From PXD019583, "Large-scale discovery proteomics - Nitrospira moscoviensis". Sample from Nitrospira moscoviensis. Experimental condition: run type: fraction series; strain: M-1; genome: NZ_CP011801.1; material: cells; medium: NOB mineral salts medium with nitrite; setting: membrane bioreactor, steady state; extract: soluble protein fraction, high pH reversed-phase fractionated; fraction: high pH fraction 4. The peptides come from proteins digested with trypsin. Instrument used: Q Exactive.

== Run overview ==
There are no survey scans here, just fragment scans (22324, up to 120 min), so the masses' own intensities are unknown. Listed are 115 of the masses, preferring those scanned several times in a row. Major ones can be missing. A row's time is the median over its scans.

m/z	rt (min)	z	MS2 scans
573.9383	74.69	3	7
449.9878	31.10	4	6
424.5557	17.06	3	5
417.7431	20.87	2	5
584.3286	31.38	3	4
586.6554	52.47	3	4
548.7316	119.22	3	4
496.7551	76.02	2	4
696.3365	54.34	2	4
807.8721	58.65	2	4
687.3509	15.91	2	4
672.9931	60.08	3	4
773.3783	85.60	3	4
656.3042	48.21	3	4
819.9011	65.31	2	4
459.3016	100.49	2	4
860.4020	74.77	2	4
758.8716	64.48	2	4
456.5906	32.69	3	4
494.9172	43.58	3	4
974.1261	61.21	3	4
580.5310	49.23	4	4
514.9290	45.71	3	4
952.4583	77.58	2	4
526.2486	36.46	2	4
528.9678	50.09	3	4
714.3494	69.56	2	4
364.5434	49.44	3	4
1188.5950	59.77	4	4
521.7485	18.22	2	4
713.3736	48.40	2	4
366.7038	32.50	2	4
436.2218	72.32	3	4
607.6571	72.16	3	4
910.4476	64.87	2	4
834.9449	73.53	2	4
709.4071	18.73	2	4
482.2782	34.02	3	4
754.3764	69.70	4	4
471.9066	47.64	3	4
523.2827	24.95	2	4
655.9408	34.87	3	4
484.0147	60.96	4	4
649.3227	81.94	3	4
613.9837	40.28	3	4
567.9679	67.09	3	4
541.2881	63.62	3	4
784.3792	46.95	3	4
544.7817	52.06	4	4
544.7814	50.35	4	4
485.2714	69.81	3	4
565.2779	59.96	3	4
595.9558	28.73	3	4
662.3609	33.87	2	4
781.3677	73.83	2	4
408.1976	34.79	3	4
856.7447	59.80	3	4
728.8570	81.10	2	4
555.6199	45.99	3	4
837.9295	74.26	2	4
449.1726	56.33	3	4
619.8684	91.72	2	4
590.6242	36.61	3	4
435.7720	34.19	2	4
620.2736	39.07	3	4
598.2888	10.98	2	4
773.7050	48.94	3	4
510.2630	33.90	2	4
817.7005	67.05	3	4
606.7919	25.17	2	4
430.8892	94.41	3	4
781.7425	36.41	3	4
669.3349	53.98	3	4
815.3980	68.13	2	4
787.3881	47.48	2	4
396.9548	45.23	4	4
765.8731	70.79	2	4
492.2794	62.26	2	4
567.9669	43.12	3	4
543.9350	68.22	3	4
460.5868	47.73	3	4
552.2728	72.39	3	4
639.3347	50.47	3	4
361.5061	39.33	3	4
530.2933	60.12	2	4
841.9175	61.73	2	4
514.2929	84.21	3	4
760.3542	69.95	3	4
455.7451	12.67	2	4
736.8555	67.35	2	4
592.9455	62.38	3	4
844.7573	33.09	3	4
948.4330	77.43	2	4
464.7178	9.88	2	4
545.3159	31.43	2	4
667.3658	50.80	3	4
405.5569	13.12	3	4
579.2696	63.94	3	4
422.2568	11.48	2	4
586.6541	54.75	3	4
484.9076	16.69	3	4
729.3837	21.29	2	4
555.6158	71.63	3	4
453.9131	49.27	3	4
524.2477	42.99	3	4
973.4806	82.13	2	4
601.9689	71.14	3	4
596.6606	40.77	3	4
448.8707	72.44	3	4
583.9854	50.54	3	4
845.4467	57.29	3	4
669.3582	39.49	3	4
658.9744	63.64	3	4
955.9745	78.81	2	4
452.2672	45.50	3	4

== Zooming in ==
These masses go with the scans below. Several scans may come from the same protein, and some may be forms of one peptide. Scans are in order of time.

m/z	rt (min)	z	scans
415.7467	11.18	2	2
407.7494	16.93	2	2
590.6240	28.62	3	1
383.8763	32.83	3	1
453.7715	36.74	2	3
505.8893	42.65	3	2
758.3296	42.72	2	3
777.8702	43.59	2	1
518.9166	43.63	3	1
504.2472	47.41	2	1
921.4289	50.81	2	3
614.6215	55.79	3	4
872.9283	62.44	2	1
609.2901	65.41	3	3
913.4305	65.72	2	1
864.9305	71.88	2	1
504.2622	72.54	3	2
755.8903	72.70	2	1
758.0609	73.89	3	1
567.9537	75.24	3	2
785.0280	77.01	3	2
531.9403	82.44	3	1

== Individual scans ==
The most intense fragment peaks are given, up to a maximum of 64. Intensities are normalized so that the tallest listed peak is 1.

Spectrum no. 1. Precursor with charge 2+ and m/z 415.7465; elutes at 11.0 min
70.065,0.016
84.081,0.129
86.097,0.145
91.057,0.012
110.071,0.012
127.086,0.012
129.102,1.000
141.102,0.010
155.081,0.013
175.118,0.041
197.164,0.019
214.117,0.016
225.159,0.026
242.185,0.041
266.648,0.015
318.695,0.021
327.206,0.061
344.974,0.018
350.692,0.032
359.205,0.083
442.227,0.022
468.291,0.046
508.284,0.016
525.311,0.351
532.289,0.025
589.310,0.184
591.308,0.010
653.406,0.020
Ions assigned: 70.065 immonium P, 84.081 immonium K-NH3, 86.097 immonium L/I, 175.118 y1, 225.159 b2-NH3, 242.185 b2, 266.648 y4++, 327.206 y6-CH4SO++, 350.692 y6-NH3++, 359.205 y6++, 468.291 y4-CH4SO, 525.311 y5-CH4SO, 532.289 y4, 589.310 y5, 653.406 y6-CH4SO
Leading candidate: LKGPLM[Oxidation]R - 0.99

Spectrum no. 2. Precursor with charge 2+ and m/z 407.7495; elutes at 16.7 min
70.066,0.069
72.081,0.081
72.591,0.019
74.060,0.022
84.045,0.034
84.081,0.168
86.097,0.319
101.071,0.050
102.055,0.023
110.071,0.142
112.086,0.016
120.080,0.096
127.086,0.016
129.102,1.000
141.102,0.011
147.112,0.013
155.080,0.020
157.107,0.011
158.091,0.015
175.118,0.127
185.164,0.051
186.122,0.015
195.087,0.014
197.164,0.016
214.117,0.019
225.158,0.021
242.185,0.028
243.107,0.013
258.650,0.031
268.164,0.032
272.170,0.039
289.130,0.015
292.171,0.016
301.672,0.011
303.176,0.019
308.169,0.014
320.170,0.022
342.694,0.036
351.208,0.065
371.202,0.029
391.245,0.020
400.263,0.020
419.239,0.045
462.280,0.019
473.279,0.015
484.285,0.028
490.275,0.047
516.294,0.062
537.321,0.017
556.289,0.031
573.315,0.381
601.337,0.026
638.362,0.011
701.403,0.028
Against scan 1, this peptide measures about 15.99 Da lighter. The peaks in common include scan 1's b2 and y1. Moved by the same mass, divided by the ion's charge: that scan's y4 to 516.294, y4++ to 258.650, y5 to 573.315, y6++ to 351.208.
Ions assigned: 70.066 immonium P, 84.081 immonium K-NH3, 86.097 immonium L/I, 112.086 immonium R-NH3, 157.107 y1-H2O, 158.091 y1-NH3, 175.118 y1, 225.158 b2-NH3, 242.185 b2, 258.650 y4++, 268.164 internal-GPL, 289.130 y2-NH3, 342.694 y6-NH3++, 351.208 y6++, 419.239 y3, 516.294 y4, 556.289 y5-NH3, 573.315 y5, 701.403 y6
Leading candidate: LKGPLMR - 0.99

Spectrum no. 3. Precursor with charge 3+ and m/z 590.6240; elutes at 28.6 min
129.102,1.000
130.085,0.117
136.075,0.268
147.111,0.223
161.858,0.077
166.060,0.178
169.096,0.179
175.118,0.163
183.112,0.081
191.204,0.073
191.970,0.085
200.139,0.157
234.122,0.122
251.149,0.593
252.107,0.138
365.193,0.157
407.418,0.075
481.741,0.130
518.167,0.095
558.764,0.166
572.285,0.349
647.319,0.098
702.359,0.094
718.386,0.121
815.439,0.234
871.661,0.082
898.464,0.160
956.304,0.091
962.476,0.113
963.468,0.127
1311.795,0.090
Ions assigned: 129.102 y1-H2O, 130.085 y1-NH3, 136.075 immonium Y, 147.111 y1, 183.112 b2-NH3, 200.139 b2, 481.741 y8++, 647.319 y11++, 702.359 y6, 962.476 y8
Leading candidate: AKYNPAYPYHVTM[Oxidation]AK - 0.90

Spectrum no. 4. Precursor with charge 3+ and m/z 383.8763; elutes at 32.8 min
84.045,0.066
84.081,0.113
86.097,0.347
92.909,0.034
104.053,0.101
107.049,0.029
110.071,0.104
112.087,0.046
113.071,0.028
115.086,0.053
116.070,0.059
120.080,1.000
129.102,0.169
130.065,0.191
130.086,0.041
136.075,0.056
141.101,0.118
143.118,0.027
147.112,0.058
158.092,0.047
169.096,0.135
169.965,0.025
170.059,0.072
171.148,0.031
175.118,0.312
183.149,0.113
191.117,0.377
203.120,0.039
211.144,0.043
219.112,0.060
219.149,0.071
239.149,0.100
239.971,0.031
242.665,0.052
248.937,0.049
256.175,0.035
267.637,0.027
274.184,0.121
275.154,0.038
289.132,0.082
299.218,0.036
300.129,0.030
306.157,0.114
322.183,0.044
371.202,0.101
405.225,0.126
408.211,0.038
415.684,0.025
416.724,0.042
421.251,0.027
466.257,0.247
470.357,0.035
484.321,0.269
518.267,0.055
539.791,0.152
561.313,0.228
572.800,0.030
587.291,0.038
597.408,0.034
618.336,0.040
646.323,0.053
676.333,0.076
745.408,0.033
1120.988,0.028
Ions assigned: 104.053 immonium M, 112.087 immonium R-NH3, 120.080 immonium F, 158.092 y1-NH3, 175.118 y1, 191.117 a2, 219.112 b2, 256.175 internal-VR, 289.132 y2-NH3, 306.157 y2, 371.202 internal-VRN[Deamidated], 405.225 y3, 408.211 y7-NH3++, 416.724 y7++, 466.257 y8++, 518.267 internal-FVRN[Deamidated], 539.791 y9++, 561.313 y5, 646.323 b6, 676.333 y6
Leading candidate: AFVRN[Deamidated]GVVMR - 0.99

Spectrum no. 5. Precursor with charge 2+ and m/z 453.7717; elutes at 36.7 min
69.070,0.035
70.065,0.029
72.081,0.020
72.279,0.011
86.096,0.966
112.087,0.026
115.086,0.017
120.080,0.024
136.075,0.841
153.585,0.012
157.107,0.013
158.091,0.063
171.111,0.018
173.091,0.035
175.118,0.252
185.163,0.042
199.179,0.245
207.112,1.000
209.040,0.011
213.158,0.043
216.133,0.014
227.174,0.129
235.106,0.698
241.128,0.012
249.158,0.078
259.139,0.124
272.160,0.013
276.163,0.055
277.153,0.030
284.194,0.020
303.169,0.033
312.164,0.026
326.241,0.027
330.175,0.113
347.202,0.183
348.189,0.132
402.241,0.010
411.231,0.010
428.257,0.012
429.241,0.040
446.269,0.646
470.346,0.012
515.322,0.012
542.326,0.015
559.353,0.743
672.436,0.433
Ions assigned: 72.081 immonium V, 86.096 immonium L/I, 112.087 immonium R-NH3, 136.075 immonium Y, 157.107 y1-H2O, 158.091 y1-NH3, 171.111 internal-VA, 173.091 internal-AT, 175.118 y1, 185.163 internal-IV-CO, 199.179 internal-II-CO, 207.112 a2, 213.158 internal-IV, 227.174 internal-II, 235.106 b2, 249.158 internal-YI-CO, 259.139 y2-NH3, 272.160 internal-VAT, 276.163 y2, 277.153 internal-YI, 284.194 internal-IVA, 326.241 internal-IIV, 330.175 b3-H2O, 347.202 y3, 348.189 b3, 428.257 y4-H2O, 429.241 y4-NH3, 446.269 y4, 542.326 b5-H2O, 559.353 y5, 672.436 y6
Leading candidate: AYIIVATR - 0.99

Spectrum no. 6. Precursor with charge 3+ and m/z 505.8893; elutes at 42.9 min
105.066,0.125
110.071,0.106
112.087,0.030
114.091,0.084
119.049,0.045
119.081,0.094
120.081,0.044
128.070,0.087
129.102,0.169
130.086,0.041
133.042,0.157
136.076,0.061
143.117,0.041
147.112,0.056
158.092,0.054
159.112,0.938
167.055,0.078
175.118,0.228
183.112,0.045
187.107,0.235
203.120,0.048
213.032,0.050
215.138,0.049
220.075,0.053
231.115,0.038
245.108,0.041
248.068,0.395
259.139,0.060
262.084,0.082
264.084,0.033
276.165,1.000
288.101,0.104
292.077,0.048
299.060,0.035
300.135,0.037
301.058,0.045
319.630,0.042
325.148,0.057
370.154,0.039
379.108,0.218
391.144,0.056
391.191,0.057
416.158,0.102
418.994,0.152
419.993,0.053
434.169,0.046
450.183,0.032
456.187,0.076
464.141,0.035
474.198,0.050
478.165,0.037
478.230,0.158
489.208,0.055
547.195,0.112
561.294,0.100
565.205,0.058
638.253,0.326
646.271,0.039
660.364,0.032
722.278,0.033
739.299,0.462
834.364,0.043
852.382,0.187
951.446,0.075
Ions assigned: 112.087 immonium R-NH3, 133.042 immonium C(cam), 158.092 y1-NH3, 159.112 a2, 175.118 y1, 187.107 b2, 203.120 internal-MV-CO, 215.138 internal-IT, 220.075 internal-SC[Carbamidomethyl]-CO, 231.115 internal-MV, 248.068 internal-SC[Carbamidomethyl], 259.139 y2-NH3, 262.084 internal-TC[Carbamidomethyl], 264.084 internal-C[Carbamidomethyl]M-CO, 276.165 y2, 292.077 internal-C[Carbamidomethyl]M, 319.630 y5++, 370.154 y6++, 379.108 internal-SC[Carbamidomethyl]M, 391.144 internal-C[Carbamidomethyl]MV, 391.191 y3, 416.158 b4-H2O, 434.169 b4, 464.141 internal-TC[Carbamidomethyl]SD, 547.195 b5-H2O, 565.205 b5, 638.253 y5, 646.271 b6-H2O, 722.278 y6-NH3, 739.299 y6, 852.382 y7, 951.446 y8
Leading candidate: SVSC[Carbamidomethyl]MVITC[Carbamidomethyl]SDTR - 0.99

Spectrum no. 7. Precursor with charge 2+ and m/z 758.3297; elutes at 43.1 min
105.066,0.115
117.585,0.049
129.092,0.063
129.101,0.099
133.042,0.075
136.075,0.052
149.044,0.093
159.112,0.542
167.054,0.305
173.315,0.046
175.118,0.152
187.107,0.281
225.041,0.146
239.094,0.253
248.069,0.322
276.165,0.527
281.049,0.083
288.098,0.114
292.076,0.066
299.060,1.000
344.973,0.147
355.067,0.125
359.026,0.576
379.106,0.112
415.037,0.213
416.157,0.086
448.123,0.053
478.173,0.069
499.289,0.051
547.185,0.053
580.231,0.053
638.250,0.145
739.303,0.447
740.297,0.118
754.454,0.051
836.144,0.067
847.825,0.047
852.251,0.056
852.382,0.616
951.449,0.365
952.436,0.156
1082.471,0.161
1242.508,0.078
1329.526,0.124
Same neutral mass as scan 6, at another charge and at about the same time. Recurring here: that scan's b2, y1, y2, y5, y6, y7 and y8.
Ions assigned: 133.042 immonium C(cam), 159.112 a2, 175.118 y1, 187.107 b2, 276.165 y2, 379.106 internal-SC[Carbamidomethyl]M, 416.157 b4-H2O, 478.173 internal-VSC[Carbamidomethyl]M, 638.250 y5, 739.303 y6, 852.382 y7, 951.449 y8, 1242.508 y10
Leading candidate: SVSC[Carbamidomethyl]MVITC[Carbamidomethyl]SDTR - 0.99

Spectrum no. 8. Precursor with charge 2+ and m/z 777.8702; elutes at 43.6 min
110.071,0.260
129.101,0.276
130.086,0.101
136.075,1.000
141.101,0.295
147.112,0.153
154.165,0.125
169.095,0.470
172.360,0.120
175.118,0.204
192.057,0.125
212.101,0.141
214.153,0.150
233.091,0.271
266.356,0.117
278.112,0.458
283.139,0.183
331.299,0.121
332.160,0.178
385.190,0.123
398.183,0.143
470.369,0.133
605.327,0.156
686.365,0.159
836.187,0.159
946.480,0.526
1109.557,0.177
Ions assigned: 110.071 immonium H, 129.101 y1-H2O, 130.086 y1-NH3, 136.075 immonium Y, 141.101 internal-PA-CO, 147.112 y1, 169.095 internal-PA, 212.101 internal-NP, 278.112 b2, 283.139 internal-NPA, 332.160 y3-NH3, 398.183 internal-PYH, 686.365 y6, 946.480 y8, 1109.557 y9
Leading candidate: YNPAYPYHVTMAK - 0.90

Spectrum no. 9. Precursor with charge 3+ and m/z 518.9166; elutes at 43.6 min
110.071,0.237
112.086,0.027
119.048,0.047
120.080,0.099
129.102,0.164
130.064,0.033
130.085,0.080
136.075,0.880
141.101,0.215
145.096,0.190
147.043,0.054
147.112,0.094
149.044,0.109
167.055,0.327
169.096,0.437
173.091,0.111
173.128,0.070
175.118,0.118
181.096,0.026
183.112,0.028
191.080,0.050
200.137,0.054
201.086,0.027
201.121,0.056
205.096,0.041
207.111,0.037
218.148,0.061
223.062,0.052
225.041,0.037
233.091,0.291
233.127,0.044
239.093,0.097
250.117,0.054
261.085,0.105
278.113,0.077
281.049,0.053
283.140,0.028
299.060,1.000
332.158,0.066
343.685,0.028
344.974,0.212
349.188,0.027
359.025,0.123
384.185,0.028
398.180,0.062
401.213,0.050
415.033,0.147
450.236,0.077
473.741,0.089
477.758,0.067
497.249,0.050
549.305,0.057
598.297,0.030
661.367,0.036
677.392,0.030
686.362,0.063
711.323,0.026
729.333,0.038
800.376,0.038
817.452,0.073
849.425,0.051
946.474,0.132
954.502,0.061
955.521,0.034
The same neutral mass as scan 8, at another charge and at about the same time. The peaks in common include scan 8's b2, y1, y6 and y8.
Ions assigned: 110.071 immonium H, 129.102 y1-H2O, 130.085 y1-NH3, 136.075 immonium Y, 147.112 y1, 200.137 y2-H2O, 201.121 y2-NH3, 218.148 y2, 250.117 a2, 261.085 b2-NH3, 278.113 b2, 283.140 internal-NPA, 332.158 internal-PAY, 343.685 y6++, 349.188 y3, 398.180 internal-PYH, 450.236 y4, 473.741 y8++, 497.249 internal-PYHV, 549.305 y5, 598.297 internal-PYHVT, 686.362 y6, 729.333 internal-PAYPYH, 849.425 y7, 946.474 y8
Leading candidate: YNPAYPYHVTMAK - 0.99

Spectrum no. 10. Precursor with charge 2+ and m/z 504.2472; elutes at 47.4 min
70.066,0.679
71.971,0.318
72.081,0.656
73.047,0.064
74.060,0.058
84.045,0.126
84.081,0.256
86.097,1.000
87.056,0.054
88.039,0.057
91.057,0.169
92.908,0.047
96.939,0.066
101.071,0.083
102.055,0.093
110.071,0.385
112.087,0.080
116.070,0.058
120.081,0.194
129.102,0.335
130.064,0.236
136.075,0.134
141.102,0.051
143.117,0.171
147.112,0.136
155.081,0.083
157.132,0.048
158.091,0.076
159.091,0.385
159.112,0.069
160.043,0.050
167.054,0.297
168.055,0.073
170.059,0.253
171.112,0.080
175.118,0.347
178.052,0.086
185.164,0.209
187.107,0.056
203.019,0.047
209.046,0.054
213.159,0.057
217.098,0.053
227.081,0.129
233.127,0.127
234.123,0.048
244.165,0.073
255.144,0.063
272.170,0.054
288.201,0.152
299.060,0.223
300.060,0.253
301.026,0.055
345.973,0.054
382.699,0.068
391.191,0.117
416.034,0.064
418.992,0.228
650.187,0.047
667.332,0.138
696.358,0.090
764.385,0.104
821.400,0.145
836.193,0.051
Ions assigned: 70.066 immonium P, 84.045 immonium E-H2O, 86.097 immonium L/I, 102.055 immonium E, 112.087 immonium R-NH3, 136.075 immonium Y, 158.091 y1-NH3, 159.091 immonium W, 175.118 y1, 382.699 y6++, 391.191 y3, 667.332 y5, 764.385 y6, 821.400 y7
Leading candidate: WGPYLSER - 0.85

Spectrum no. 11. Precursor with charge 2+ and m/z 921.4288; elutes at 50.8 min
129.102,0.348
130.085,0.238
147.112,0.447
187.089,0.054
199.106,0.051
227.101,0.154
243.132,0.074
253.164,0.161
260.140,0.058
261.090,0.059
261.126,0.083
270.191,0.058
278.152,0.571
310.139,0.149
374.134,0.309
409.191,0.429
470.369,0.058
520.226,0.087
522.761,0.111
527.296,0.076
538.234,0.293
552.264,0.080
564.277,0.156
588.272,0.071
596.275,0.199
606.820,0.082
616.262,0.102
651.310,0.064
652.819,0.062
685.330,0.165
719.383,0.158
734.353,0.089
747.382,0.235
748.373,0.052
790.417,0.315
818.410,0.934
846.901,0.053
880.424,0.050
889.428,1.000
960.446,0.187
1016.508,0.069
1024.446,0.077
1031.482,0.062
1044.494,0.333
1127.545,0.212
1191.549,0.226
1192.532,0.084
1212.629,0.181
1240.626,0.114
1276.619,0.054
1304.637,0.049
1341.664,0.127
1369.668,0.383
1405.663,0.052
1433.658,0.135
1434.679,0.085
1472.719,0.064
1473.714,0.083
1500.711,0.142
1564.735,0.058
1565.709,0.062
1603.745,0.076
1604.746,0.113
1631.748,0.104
Ions assigned: 129.102 y1-H2O, 130.085 y1-NH3, 147.112 y1, 199.106 internal-PE-CO, 227.101 internal-PE, 243.132 internal-IE, 253.164 b2-NH3, 260.140 y2-H2O, 261.090 internal-EM, 261.126 y2-NH3, 270.191 b2, 278.152 y2, 374.134 internal-PEM[Oxidation], 409.191 y3, 520.226 y4-H2O, 522.761 b9++, 527.296 b4, 538.234 y4, 596.275 b10++, 616.262 internal-PEM[Oxidation]IE, 651.310 y5, 652.819 b11++, 719.383 a6, 734.353 y6-CH4SO, 747.382 b6, 790.417 a7, 818.410 b7, 889.428 precursor-CH4SO++, 960.446 y8-CH4SO, 1016.508 a9, 1024.446 y8, 1031.482 y9-CH4SO, 1044.494 b9, 1127.545 b10-CH4SO, 1191.549 b10, 1240.626 b11-CH4SO, 1304.637 b11, 1369.668 b12-CH4SO, 1433.658 b12, 1500.711 b13-CH4SO, 1564.735 b13, 1631.748 b14-CH4SO
Leading candidate: LREQGYAPEM[Oxidation]IEMMK - 0.99

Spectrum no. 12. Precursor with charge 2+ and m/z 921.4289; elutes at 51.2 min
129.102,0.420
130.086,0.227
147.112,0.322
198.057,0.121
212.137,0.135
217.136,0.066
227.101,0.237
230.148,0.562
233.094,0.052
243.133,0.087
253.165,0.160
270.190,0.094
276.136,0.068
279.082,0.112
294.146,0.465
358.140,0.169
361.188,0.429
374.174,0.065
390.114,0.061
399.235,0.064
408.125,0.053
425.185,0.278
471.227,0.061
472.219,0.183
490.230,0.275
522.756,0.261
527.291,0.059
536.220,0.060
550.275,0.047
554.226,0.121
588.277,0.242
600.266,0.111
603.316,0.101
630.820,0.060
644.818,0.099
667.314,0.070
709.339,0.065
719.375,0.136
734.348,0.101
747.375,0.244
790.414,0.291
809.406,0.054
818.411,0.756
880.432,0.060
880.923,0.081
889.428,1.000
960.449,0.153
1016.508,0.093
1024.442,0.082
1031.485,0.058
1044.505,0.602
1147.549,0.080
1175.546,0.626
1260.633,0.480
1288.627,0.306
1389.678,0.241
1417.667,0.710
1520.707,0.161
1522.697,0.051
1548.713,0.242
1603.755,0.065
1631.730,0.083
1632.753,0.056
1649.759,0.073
The same precursor as scan 11 and at about the same time. A modification may sit on another residue here, which would move the fragments between the two sites. Shared peaks include scan 11's b2, b4, b6, b7, b9, b9++, y1 and y8.
Ions assigned: 129.102 y1-H2O, 130.086 y1-NH3, 147.112 y1, 227.101 internal-PE, 230.148 y2-CH4SO, 243.133 internal-IE, 253.165 b2-NH3, 270.190 b2, 276.136 y2-H2O, 279.082 internal-MM[Oxidation], 294.146 y2, 358.140 internal-PEM, 361.188 y3-CH4SO, 374.174 internal-EMI, 390.114 internal-EMM[Oxidation]-H2O, 399.235 b3, 408.125 internal-EMM[Oxidation], 425.185 y3, 471.227 internal-REQG, 490.230 y4-CH4SO, 522.756 b9++, 527.291 b4, 536.220 y4-H2O, 554.226 y4, 588.277 b10++, 600.266 internal-PEMIE, 603.316 y5-CH4SO, 644.818 b11++, 667.314 y5, 709.339 b12++, 719.375 a6, 747.375 b6, 790.414 a7, 818.411 b7, 889.428 precursor-CH4SO++, 960.449 y8-CH4SO, 1016.508 a9, 1024.442 y8, 1031.485 y9-CH4SO, 1044.505 b9, 1147.549 a10, 1175.546 b10, 1260.633 a11, 1288.627 b11, 1389.678 a12, 1417.667 b12, 1520.707 a13, 1548.713 b13
Leading candidate: LREQGYAPEMIEMM[Oxidation]K - 0.99

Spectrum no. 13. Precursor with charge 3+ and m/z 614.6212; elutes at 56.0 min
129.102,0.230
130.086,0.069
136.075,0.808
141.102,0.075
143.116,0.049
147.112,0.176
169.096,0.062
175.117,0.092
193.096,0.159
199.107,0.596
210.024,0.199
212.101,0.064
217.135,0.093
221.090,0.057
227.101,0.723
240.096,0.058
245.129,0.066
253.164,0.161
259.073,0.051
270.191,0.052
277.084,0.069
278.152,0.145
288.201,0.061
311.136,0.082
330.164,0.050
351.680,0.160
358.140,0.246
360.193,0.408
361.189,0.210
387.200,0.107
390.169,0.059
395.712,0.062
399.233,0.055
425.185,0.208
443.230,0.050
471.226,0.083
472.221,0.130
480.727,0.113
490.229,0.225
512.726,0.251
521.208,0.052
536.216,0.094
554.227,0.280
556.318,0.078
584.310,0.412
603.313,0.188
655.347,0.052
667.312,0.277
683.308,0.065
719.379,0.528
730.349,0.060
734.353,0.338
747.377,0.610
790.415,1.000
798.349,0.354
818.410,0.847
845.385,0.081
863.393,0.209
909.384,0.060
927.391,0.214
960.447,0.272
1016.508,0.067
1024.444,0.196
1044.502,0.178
The same neutral mass as scan 11, at another charge, but 5 min later. A modification may sit on another residue here, which would move the fragments between the two sites. The peaks in common include scan 11's b2, b6, b7, b9, y1, y2 and y8.
Ions assigned: 129.102 y1-H2O, 130.086 y1-NH3, 136.075 immonium Y, 141.102 internal-AP-CO, 147.112 y1, 169.096 internal-AP, 193.096 internal-GY-CO, 199.107 internal-PE-CO, 217.135 internal-MI-CO, 221.090 internal-GY, 227.101 internal-PE, 245.129 internal-MI, 253.164 b2-NH3, 259.073 internal-EM[Oxidation]-H2O, 270.191 b2, 277.084 internal-EM[Oxidation], 278.152 y2, 358.140 internal-PEM, 361.189 y3-CH4SO, 390.169 internal-IEM[Oxidation], 399.233 b3, 425.185 y3, 471.226 internal-REQG, 480.727 y8-CH4SO++, 490.229 y4-CH4SO, 512.726 y8++, 521.208 internal-MIEM[Oxidation], 536.216 y4-H2O, 554.227 y4, 556.318 a5, 584.310 b5, 603.313 y5-CH4SO, 667.312 y5, 719.379 a6, 730.349 b6-NH3, 734.353 y6-CH4SO, 747.377 b6, 790.415 a7, 798.349 y6, 818.410 b7, 863.393 y7-CH4SO, 909.384 y7-H2O, 927.391 y7, 960.447 y8-CH4SO, 1016.508 a9, 1024.444 y8, 1044.502 b9
Leading candidate: LREQGYAPEMIEM[Oxidation]MK - 0.95

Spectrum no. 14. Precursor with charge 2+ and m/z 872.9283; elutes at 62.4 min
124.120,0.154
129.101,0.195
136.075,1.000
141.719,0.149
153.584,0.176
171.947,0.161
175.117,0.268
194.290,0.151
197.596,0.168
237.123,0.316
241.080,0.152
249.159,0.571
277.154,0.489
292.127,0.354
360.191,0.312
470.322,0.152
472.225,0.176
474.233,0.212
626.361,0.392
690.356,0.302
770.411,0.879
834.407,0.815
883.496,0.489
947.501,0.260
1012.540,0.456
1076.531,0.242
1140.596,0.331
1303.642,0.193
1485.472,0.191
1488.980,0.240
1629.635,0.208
Ions assigned: 136.075 immonium Y, 175.117 y1, 249.159 a2, 277.154 b2, 292.127 internal-YQ, 360.191 b3-H2O, 626.361 y6-CH4SO, 690.356 y6, 770.411 y8-CH4SO, 834.407 y8, 883.496 y9-CH4SO, 947.501 y9, 1012.540 y10-CH4SO, 1076.531 y10, 1140.596 y11-CH4SO
Leading candidate: YLTYQEIGSPAIM[Oxidation]SR - 0.90

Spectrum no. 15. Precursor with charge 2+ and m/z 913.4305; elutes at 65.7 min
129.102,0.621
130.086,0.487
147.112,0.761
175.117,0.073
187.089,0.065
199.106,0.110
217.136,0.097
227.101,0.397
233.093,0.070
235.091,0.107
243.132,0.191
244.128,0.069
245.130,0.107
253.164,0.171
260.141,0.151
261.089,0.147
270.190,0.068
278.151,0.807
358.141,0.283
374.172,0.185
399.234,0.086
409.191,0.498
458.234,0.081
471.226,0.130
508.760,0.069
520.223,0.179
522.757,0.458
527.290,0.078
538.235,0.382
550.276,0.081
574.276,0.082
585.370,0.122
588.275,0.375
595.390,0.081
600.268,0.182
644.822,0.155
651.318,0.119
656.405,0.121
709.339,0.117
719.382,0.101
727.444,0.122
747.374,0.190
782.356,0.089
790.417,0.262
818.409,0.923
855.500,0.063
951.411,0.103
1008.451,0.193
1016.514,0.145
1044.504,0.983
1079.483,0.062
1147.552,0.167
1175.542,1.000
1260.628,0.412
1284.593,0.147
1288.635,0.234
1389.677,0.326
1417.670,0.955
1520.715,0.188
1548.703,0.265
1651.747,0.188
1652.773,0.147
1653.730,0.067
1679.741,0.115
Against scan 13, the neutral mass is about 16.00 Da lighter. Shared peaks include scan 13's b2, b3, b6, b7, b9, y1 and y2. Moved by the same mass: scan 13's y3 to 409.191, y4 to 538.235, y5 to 651.318, y6 to 782.356, y8 to 1008.451.
Ions assigned: 129.102 y1-H2O, 130.086 y1-NH3, 147.112 y1, 199.106 internal-PE-CO, 217.136 internal-MI-CO, 227.101 internal-PE, 233.093 internal-EM-CO, 243.132 internal-IE, 245.130 internal-MI, 253.164 b2-NH3, 260.141 y2-H2O, 261.089 internal-EM, 270.190 b2, 278.151 y2, 358.141 internal-PEM, 374.172 internal-EMI, 399.234 b3, 409.191 y3, 458.234 b8++, 471.226 internal-REQG, 520.223 y4-H2O, 522.757 b9++, 527.290 b4, 538.235 y4, 588.275 b10++, 600.268 internal-PEMIE, 644.822 b11++, 651.318 y5, 709.339 b12++, 719.382 a6, 747.374 b6, 782.356 y6, 790.417 a7, 818.409 b7, 1008.451 y8, 1016.514 a9, 1044.504 b9, 1079.483 y9, 1147.552 a10, 1175.542 b10, 1260.628 a11, 1288.635 b11, 1389.677 a12, 1417.670 b12, 1520.715 a13, 1548.703 b13, 1651.747 a14, 1679.741 b14
Leading candidate: LREQGYAPEMIEMMK - 0.99

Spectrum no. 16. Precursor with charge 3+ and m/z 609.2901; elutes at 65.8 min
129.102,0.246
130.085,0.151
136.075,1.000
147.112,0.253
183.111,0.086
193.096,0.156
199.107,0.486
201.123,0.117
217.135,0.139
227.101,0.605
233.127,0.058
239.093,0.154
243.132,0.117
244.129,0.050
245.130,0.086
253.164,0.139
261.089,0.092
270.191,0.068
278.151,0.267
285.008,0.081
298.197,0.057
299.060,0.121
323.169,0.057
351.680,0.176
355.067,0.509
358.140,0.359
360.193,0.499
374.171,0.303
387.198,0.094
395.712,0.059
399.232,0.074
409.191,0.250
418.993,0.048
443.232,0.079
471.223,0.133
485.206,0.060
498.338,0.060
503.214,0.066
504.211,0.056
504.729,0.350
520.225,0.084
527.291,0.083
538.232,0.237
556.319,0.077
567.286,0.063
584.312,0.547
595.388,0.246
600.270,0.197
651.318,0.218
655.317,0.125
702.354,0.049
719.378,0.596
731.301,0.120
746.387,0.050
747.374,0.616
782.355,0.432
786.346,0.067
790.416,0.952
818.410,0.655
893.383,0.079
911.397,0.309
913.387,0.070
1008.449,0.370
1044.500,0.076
Same neutral mass as scan 15, in a different charge state and at about the same time. Recurring here: scan 15's b9, y1, y2, y3, y4, y5, y6 and y8.
Ions assigned: 129.102 y1-H2O, 130.085 y1-NH3, 136.075 immonium Y, 147.112 y1, 199.107 internal-PE-CO, 217.135 internal-MI-CO, 227.101 internal-PE, 243.132 internal-IE, 245.130 internal-MI, 253.164 b2-NH3, 261.089 internal-EM, 270.191 b2, 278.151 y2, 358.140 internal-PEM, 374.171 internal-EMI, 399.232 b3, 409.191 y3, 471.223 internal-PEMI, 503.214 internal-EMIE, 504.729 y8++, 520.225 y4-H2O, 527.291 b4, 538.232 y4, 556.319 a5, 567.286 b5-NH3, 584.312 b5, 600.270 internal-PEMIE, 651.318 y5, 719.378 a6, 731.301 internal-PEMIEM, 747.374 b6, 782.355 y6, 790.416 a7, 818.410 b7, 893.383 y7-H2O, 911.397 y7, 1008.449 y8, 1044.500 b9
Leading candidate: LREQGYAPEMIEMMK - 0.99

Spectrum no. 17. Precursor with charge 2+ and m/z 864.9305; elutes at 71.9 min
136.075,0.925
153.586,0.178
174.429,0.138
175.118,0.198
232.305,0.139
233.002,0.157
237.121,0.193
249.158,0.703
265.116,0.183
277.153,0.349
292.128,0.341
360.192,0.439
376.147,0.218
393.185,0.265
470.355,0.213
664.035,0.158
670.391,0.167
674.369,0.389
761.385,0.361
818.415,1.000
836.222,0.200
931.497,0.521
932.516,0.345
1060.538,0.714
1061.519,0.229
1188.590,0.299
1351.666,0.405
Relative to scan 14, this peptide measures about 16.00 Da lighter. The peaks in common include scan 14's b2 and y1. Shifted by that mass: scan 14's y6 to 674.369, y8 to 818.415, y9 to 931.497, y10 to 1060.538.
Ions assigned: 136.075 immonium Y, 175.118 y1, 237.121 internal-TY-CO, 249.158 a2, 265.116 internal-TY, 277.153 b2, 292.128 internal-YQ, 360.192 b3-H2O, 393.185 y3, 674.369 y6, 761.385 y7, 818.415 y8, 931.497 y9, 1060.538 y10, 1188.590 y11, 1351.666 y12
Leading candidate: YLTYQEIGSPAIMSR - 0.99

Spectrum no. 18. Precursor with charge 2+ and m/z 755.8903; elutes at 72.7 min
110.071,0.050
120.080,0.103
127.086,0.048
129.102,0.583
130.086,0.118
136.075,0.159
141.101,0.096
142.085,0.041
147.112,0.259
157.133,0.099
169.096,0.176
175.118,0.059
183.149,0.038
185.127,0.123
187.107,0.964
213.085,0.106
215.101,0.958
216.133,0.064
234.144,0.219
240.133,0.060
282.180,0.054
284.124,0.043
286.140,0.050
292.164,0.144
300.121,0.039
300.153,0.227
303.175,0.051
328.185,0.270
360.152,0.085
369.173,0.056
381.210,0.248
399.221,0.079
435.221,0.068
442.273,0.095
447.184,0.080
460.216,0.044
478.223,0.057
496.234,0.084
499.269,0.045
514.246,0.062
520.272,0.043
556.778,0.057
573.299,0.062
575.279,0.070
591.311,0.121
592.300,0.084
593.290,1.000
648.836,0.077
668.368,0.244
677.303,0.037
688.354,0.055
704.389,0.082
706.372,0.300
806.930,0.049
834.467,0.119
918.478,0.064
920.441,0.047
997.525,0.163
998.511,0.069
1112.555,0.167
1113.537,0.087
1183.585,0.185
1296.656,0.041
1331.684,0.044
Ions assigned: 120.080 immonium F, 129.102 y1-H2O, 130.086 y1-NH3, 136.075 immonium Y, 147.112 y1, 157.133 internal-IA-CO, 185.127 internal-IA, 187.107 a2, 213.085 internal-PD, 215.101 b2, 216.133 y2-H2O, 234.144 y2, 292.164 internal-YK, 300.153 internal-IAD, 328.185 b3, 360.152 internal-PDF, 381.210 y3, 399.221 b4, 447.184 internal-PDFS, 478.223 y4-H2O, 496.234 y4, 499.269 y8++, 514.246 b5, 520.272 internal-DYKL, 556.778 y9++, 575.279 y5-H2O, 592.300 y10++, 593.290 y5, 648.836 y11++, 677.303 b6, 688.354 y6-H2O, 706.372 y6, 834.467 y7, 918.478 b8, 997.525 y8, 998.511 b9-NH3, 1112.555 y9, 1113.537 b10-NH3, 1183.585 y10, 1296.656 y11
Leading candidate: DVIADYKLPDFSK - 0.99

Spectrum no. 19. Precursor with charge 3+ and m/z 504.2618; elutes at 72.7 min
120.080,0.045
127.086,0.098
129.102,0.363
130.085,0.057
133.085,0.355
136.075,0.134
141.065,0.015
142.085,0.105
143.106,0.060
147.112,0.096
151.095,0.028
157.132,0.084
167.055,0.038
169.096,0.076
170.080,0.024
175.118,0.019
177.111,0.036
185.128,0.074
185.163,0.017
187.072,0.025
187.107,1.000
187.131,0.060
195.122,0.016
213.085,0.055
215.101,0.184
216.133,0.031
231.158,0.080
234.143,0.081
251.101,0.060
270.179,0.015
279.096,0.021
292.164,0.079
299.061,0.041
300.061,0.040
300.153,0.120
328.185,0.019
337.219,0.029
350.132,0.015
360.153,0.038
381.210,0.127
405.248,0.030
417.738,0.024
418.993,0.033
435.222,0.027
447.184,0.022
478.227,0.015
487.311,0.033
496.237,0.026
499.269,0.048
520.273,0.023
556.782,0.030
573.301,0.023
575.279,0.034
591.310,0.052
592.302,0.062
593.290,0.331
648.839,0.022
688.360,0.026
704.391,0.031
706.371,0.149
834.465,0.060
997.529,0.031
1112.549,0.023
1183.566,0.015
The same neutral mass as scan 18, in a different charge state and at about the same time. Recurring here: that scan's y6, y7, y8, y8++, y9, y9++, y10++ and y11++.
Ions assigned: 120.080 immonium F, 129.102 y1-H2O, 130.085 y1-NH3, 136.075 immonium Y, 147.112 y1, 157.132 internal-IA-CO, 185.128 internal-IA, 187.107 a2, 213.085 internal-PD, 215.101 b2, 216.133 y2-H2O, 234.143 y2, 251.101 internal-DY-CO, 279.096 internal-DY, 292.164 internal-YK, 300.153 internal-IAD, 328.185 b3, 350.132 internal-ADY, 360.153 internal-PDF, 381.210 y3, 405.248 internal-YKL, 417.738 y7++, 447.184 internal-PDFS, 478.227 y4-H2O, 496.237 y4, 499.269 y8++, 520.273 internal-DYKL, 556.782 y9++, 575.279 y5-H2O, 592.302 y10++, 593.290 y5, 648.839 y11++, 688.360 y6-H2O, 706.371 y6, 834.465 y7, 997.529 y8, 1112.549 y9
Leading candidate: DVIADYKLPDFSK - 0.99

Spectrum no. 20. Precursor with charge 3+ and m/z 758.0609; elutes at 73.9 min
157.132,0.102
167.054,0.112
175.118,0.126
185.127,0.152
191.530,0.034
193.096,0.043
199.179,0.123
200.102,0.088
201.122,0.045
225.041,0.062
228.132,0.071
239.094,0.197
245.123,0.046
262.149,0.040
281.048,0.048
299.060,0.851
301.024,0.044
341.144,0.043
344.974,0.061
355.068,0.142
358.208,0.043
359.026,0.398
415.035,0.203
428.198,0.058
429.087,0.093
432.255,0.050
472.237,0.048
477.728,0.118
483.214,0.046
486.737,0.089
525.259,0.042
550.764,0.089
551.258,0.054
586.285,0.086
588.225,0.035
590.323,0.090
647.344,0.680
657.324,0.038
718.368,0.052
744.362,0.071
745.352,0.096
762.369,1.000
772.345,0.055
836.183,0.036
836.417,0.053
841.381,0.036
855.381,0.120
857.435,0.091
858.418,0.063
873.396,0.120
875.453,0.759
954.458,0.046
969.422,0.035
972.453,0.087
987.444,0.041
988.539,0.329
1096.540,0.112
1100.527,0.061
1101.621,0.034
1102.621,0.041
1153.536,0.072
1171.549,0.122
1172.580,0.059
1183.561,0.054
Ions assigned: 157.132 a2, 175.118 y1, 185.127 b2, 200.102 internal-QA, 201.122 internal-TV, 228.132 internal-VQ, 245.123 y2-NH3, 262.149 y2, 358.208 y3-NH3, 432.255 y4, 472.237 b5, 525.259 b6-H2O, 590.323 y6, 647.344 y7, 657.324 b7, 744.362 y8-H2O, 745.352 y8-NH3, 762.369 y8, 772.345 b8, 855.381 b9-H2O, 857.435 y9-H2O, 858.418 y9-NH3, 873.396 b9, 875.453 y9, 954.458 b10-H2O, 972.453 b10, 988.539 y10, 1100.527 b11, 1101.621 y11, 1102.621 y11 isotope, 1153.536 b12-H2O, 1171.549 b12
Leading candidate: IAEGTANDTVQAIIIN[Deamidated]GGTGISR - 0.99

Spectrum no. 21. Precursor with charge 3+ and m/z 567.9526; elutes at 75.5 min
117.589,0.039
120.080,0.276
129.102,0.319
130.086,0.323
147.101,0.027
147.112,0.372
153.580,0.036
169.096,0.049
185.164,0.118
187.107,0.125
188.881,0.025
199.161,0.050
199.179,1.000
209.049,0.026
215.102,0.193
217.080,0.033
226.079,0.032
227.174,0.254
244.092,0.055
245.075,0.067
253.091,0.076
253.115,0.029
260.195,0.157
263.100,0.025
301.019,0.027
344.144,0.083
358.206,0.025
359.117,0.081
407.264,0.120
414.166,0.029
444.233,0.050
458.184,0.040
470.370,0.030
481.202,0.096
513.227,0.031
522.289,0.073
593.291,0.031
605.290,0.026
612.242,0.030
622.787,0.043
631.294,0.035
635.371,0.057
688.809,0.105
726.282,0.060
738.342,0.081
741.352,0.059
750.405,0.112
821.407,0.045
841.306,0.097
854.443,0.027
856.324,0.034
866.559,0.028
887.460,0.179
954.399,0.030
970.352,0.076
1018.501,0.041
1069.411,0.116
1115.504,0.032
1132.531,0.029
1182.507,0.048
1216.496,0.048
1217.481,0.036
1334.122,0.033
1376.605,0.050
Ions assigned: 120.080 immonium F, 129.102 y1-H2O, 130.086 y1-NH3, 147.112 y1, 187.107 internal-VD-CO, 199.179 a2, 215.102 internal-VD, 217.080 internal-DE-CO, 226.079 internal-EN-H2O, 227.174 b2, 244.092 internal-EN, 245.075 internal-DE, 253.091 internal-HD, 260.195 y2, 263.100 internal-DF, 344.144 internal-VDE, 359.117 internal-DEN, 407.264 y3, 444.233 y7++, 458.184 internal-VDEN, 481.202 internal-HDID, 522.289 y4, 622.787 y10-NH3++, 631.294 y10++, 635.371 y5, 688.809 y11++, 738.342 y12++, 750.405 y6, 887.460 y7, 1018.501 y8, 1115.504 y9-NH3, 1132.531 y9, 1376.605 y11
Leading candidate: IIVDENMHDIDFLK - 0.99

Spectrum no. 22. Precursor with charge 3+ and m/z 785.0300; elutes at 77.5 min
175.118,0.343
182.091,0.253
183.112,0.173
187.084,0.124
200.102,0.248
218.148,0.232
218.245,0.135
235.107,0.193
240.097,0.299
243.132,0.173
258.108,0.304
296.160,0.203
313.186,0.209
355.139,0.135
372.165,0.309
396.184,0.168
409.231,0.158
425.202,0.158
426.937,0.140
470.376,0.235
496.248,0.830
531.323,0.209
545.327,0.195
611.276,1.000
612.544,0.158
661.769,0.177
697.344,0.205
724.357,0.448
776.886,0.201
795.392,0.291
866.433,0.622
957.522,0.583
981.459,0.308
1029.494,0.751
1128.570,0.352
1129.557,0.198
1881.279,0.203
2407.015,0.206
Ions assigned: 175.118 y1, 240.097 b2-H2O, 258.108 b2, 396.184 b4-H2O, 425.202 y8-NH3++, 496.248 y4, 611.276 y5, 724.357 y6, 795.392 y7, 866.433 y8, 981.459 y9
Leading candidate: EQVGWHYTNSGIDAALN[Deamidated]GTYR - 0.90

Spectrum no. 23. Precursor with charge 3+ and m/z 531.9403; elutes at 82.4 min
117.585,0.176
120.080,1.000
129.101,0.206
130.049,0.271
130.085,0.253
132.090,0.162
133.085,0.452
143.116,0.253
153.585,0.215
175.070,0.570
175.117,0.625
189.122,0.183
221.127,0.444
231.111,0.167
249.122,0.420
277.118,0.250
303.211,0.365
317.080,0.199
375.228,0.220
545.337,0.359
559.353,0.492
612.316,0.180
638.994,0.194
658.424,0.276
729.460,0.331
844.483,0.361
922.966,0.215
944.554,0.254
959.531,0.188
Ions assigned: 120.080 immonium F, 175.070 a2, 175.117 y1, 221.127 internal-TF-CO, 231.111 internal-TF-H2O, 249.122 internal-TF, 277.118 internal-FE, 303.211 y2, 545.337 y4, 658.424 y5, 729.460 y6, 844.483 y7
Leading candidate: DSTFEAVDALLEKR - 0.90

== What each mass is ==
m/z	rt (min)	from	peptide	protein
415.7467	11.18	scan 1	LKGPLM[Oxidation]R	Putative Nitrite oxidoreductase, alpha subunit (A0A0K2GJY5)
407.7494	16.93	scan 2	LKGPLMR	Putative Nitrite oxidoreductase, alpha subunit (A0A0K2GJY5)
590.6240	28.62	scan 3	AKYNPAYPYHVTM[Oxidation]AK	a variant or close relative of Putative Nitrite oxidoreductase, alpha subunit (A0A0K2GJY5)
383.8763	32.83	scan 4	AFVRN[Deamidated]GVVMR	Putative Nitrite oxidoreductase, alpha subunit (A0A0K2GJY5)
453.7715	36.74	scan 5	AYIIVATR	Putative Nitrite oxidoreductase, alpha subunit (A0A0K2GJY5)
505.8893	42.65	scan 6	SVSC[Carbamidomethyl]MVITC[Carbamidomethyl]SDTR	moaB
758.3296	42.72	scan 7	SVSC[Carbamidomethyl]MVITC[Carbamidomethyl]SDTR	moaB
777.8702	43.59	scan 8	YNPAYPYHVTMAK	a variant or close relative of Putative Nitrite oxidoreductase, alpha subunit (A0A0K2GJY5)
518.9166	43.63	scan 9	YNPAYPYHVTMAK	a variant or close relative of Putative Nitrite oxidoreductase, alpha subunit (A0A0K2GJY5)
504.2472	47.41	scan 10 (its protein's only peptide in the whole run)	WGPYLSER	Mannosylglycerate hydrolase MGH1-like glycoside hydrolase domain-containing protein (A0A0K2G902) (rests on one peptide)
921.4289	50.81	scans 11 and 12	LREQGYAPEM[Oxidation]IEMMK	Putative Nitrite oxidoreductase, alpha subunit (A0A0K2GJY5)
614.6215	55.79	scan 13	LREQGYAPEMIEM[Oxidation]MK	Putative Nitrite oxidoreductase, alpha subunit (A0A0K2GJY5)
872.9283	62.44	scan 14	YLTYQEIGSPAIM[Oxidation]SR	moaB
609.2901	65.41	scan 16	LREQGYAPEMIEMMK	Putative Nitrite oxidoreductase, alpha subunit (A0A0K2GJY5)
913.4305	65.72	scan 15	LREQGYAPEMIEMMK	Putative Nitrite oxidoreductase, alpha subunit (A0A0K2GJY5)
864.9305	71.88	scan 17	YLTYQEIGSPAIMSR	moaB
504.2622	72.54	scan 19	DVIADYKLPDFSK	a variant or close relative of Putative Nitrite oxidoreductase, alpha subunit (A0A0K2GJY5)
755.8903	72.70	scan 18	DVIADYKLPDFSK	a variant or close relative of Putative Nitrite oxidoreductase, alpha subunit (A0A0K2GJY5)
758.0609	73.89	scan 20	IAEGTANDTVQAIIIN[Deamidated]GGTGISR	moaB
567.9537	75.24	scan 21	IIVDENMHDIDFLK	a variant or close relative of Putative Nitrite oxidoreductase, alpha subunit (A0A0K2GJY5)
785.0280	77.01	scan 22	EQVGWHYTNSGIDAALN[Deamidated]GTYR	a variant or close relative of Putative Nitrite oxidoreductase, alpha subunit (A0A0K2GJY5)
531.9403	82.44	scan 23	DSTFEAVDALLEKR	moaB

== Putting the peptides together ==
- Scans 1, 2, 3, 4, 5, 8, 9, 11, 12, 13, 15, 16, 18, 19, 21 and 22: 9 peptides of Putative Nitrite oxidoreductase, alpha subunit (NITMOv2_4538, A0A0K2GJY5) or of its close relatives.
- Scans 6, 7, 14, 17, 20 and 23: 4 peptides of Molybdenum cofactor biosynthesis protein B (moaB, A0A0K2GB33). These scans cover residues 16-28, 67-89, 91-104 and 114-128 of its 170 residues.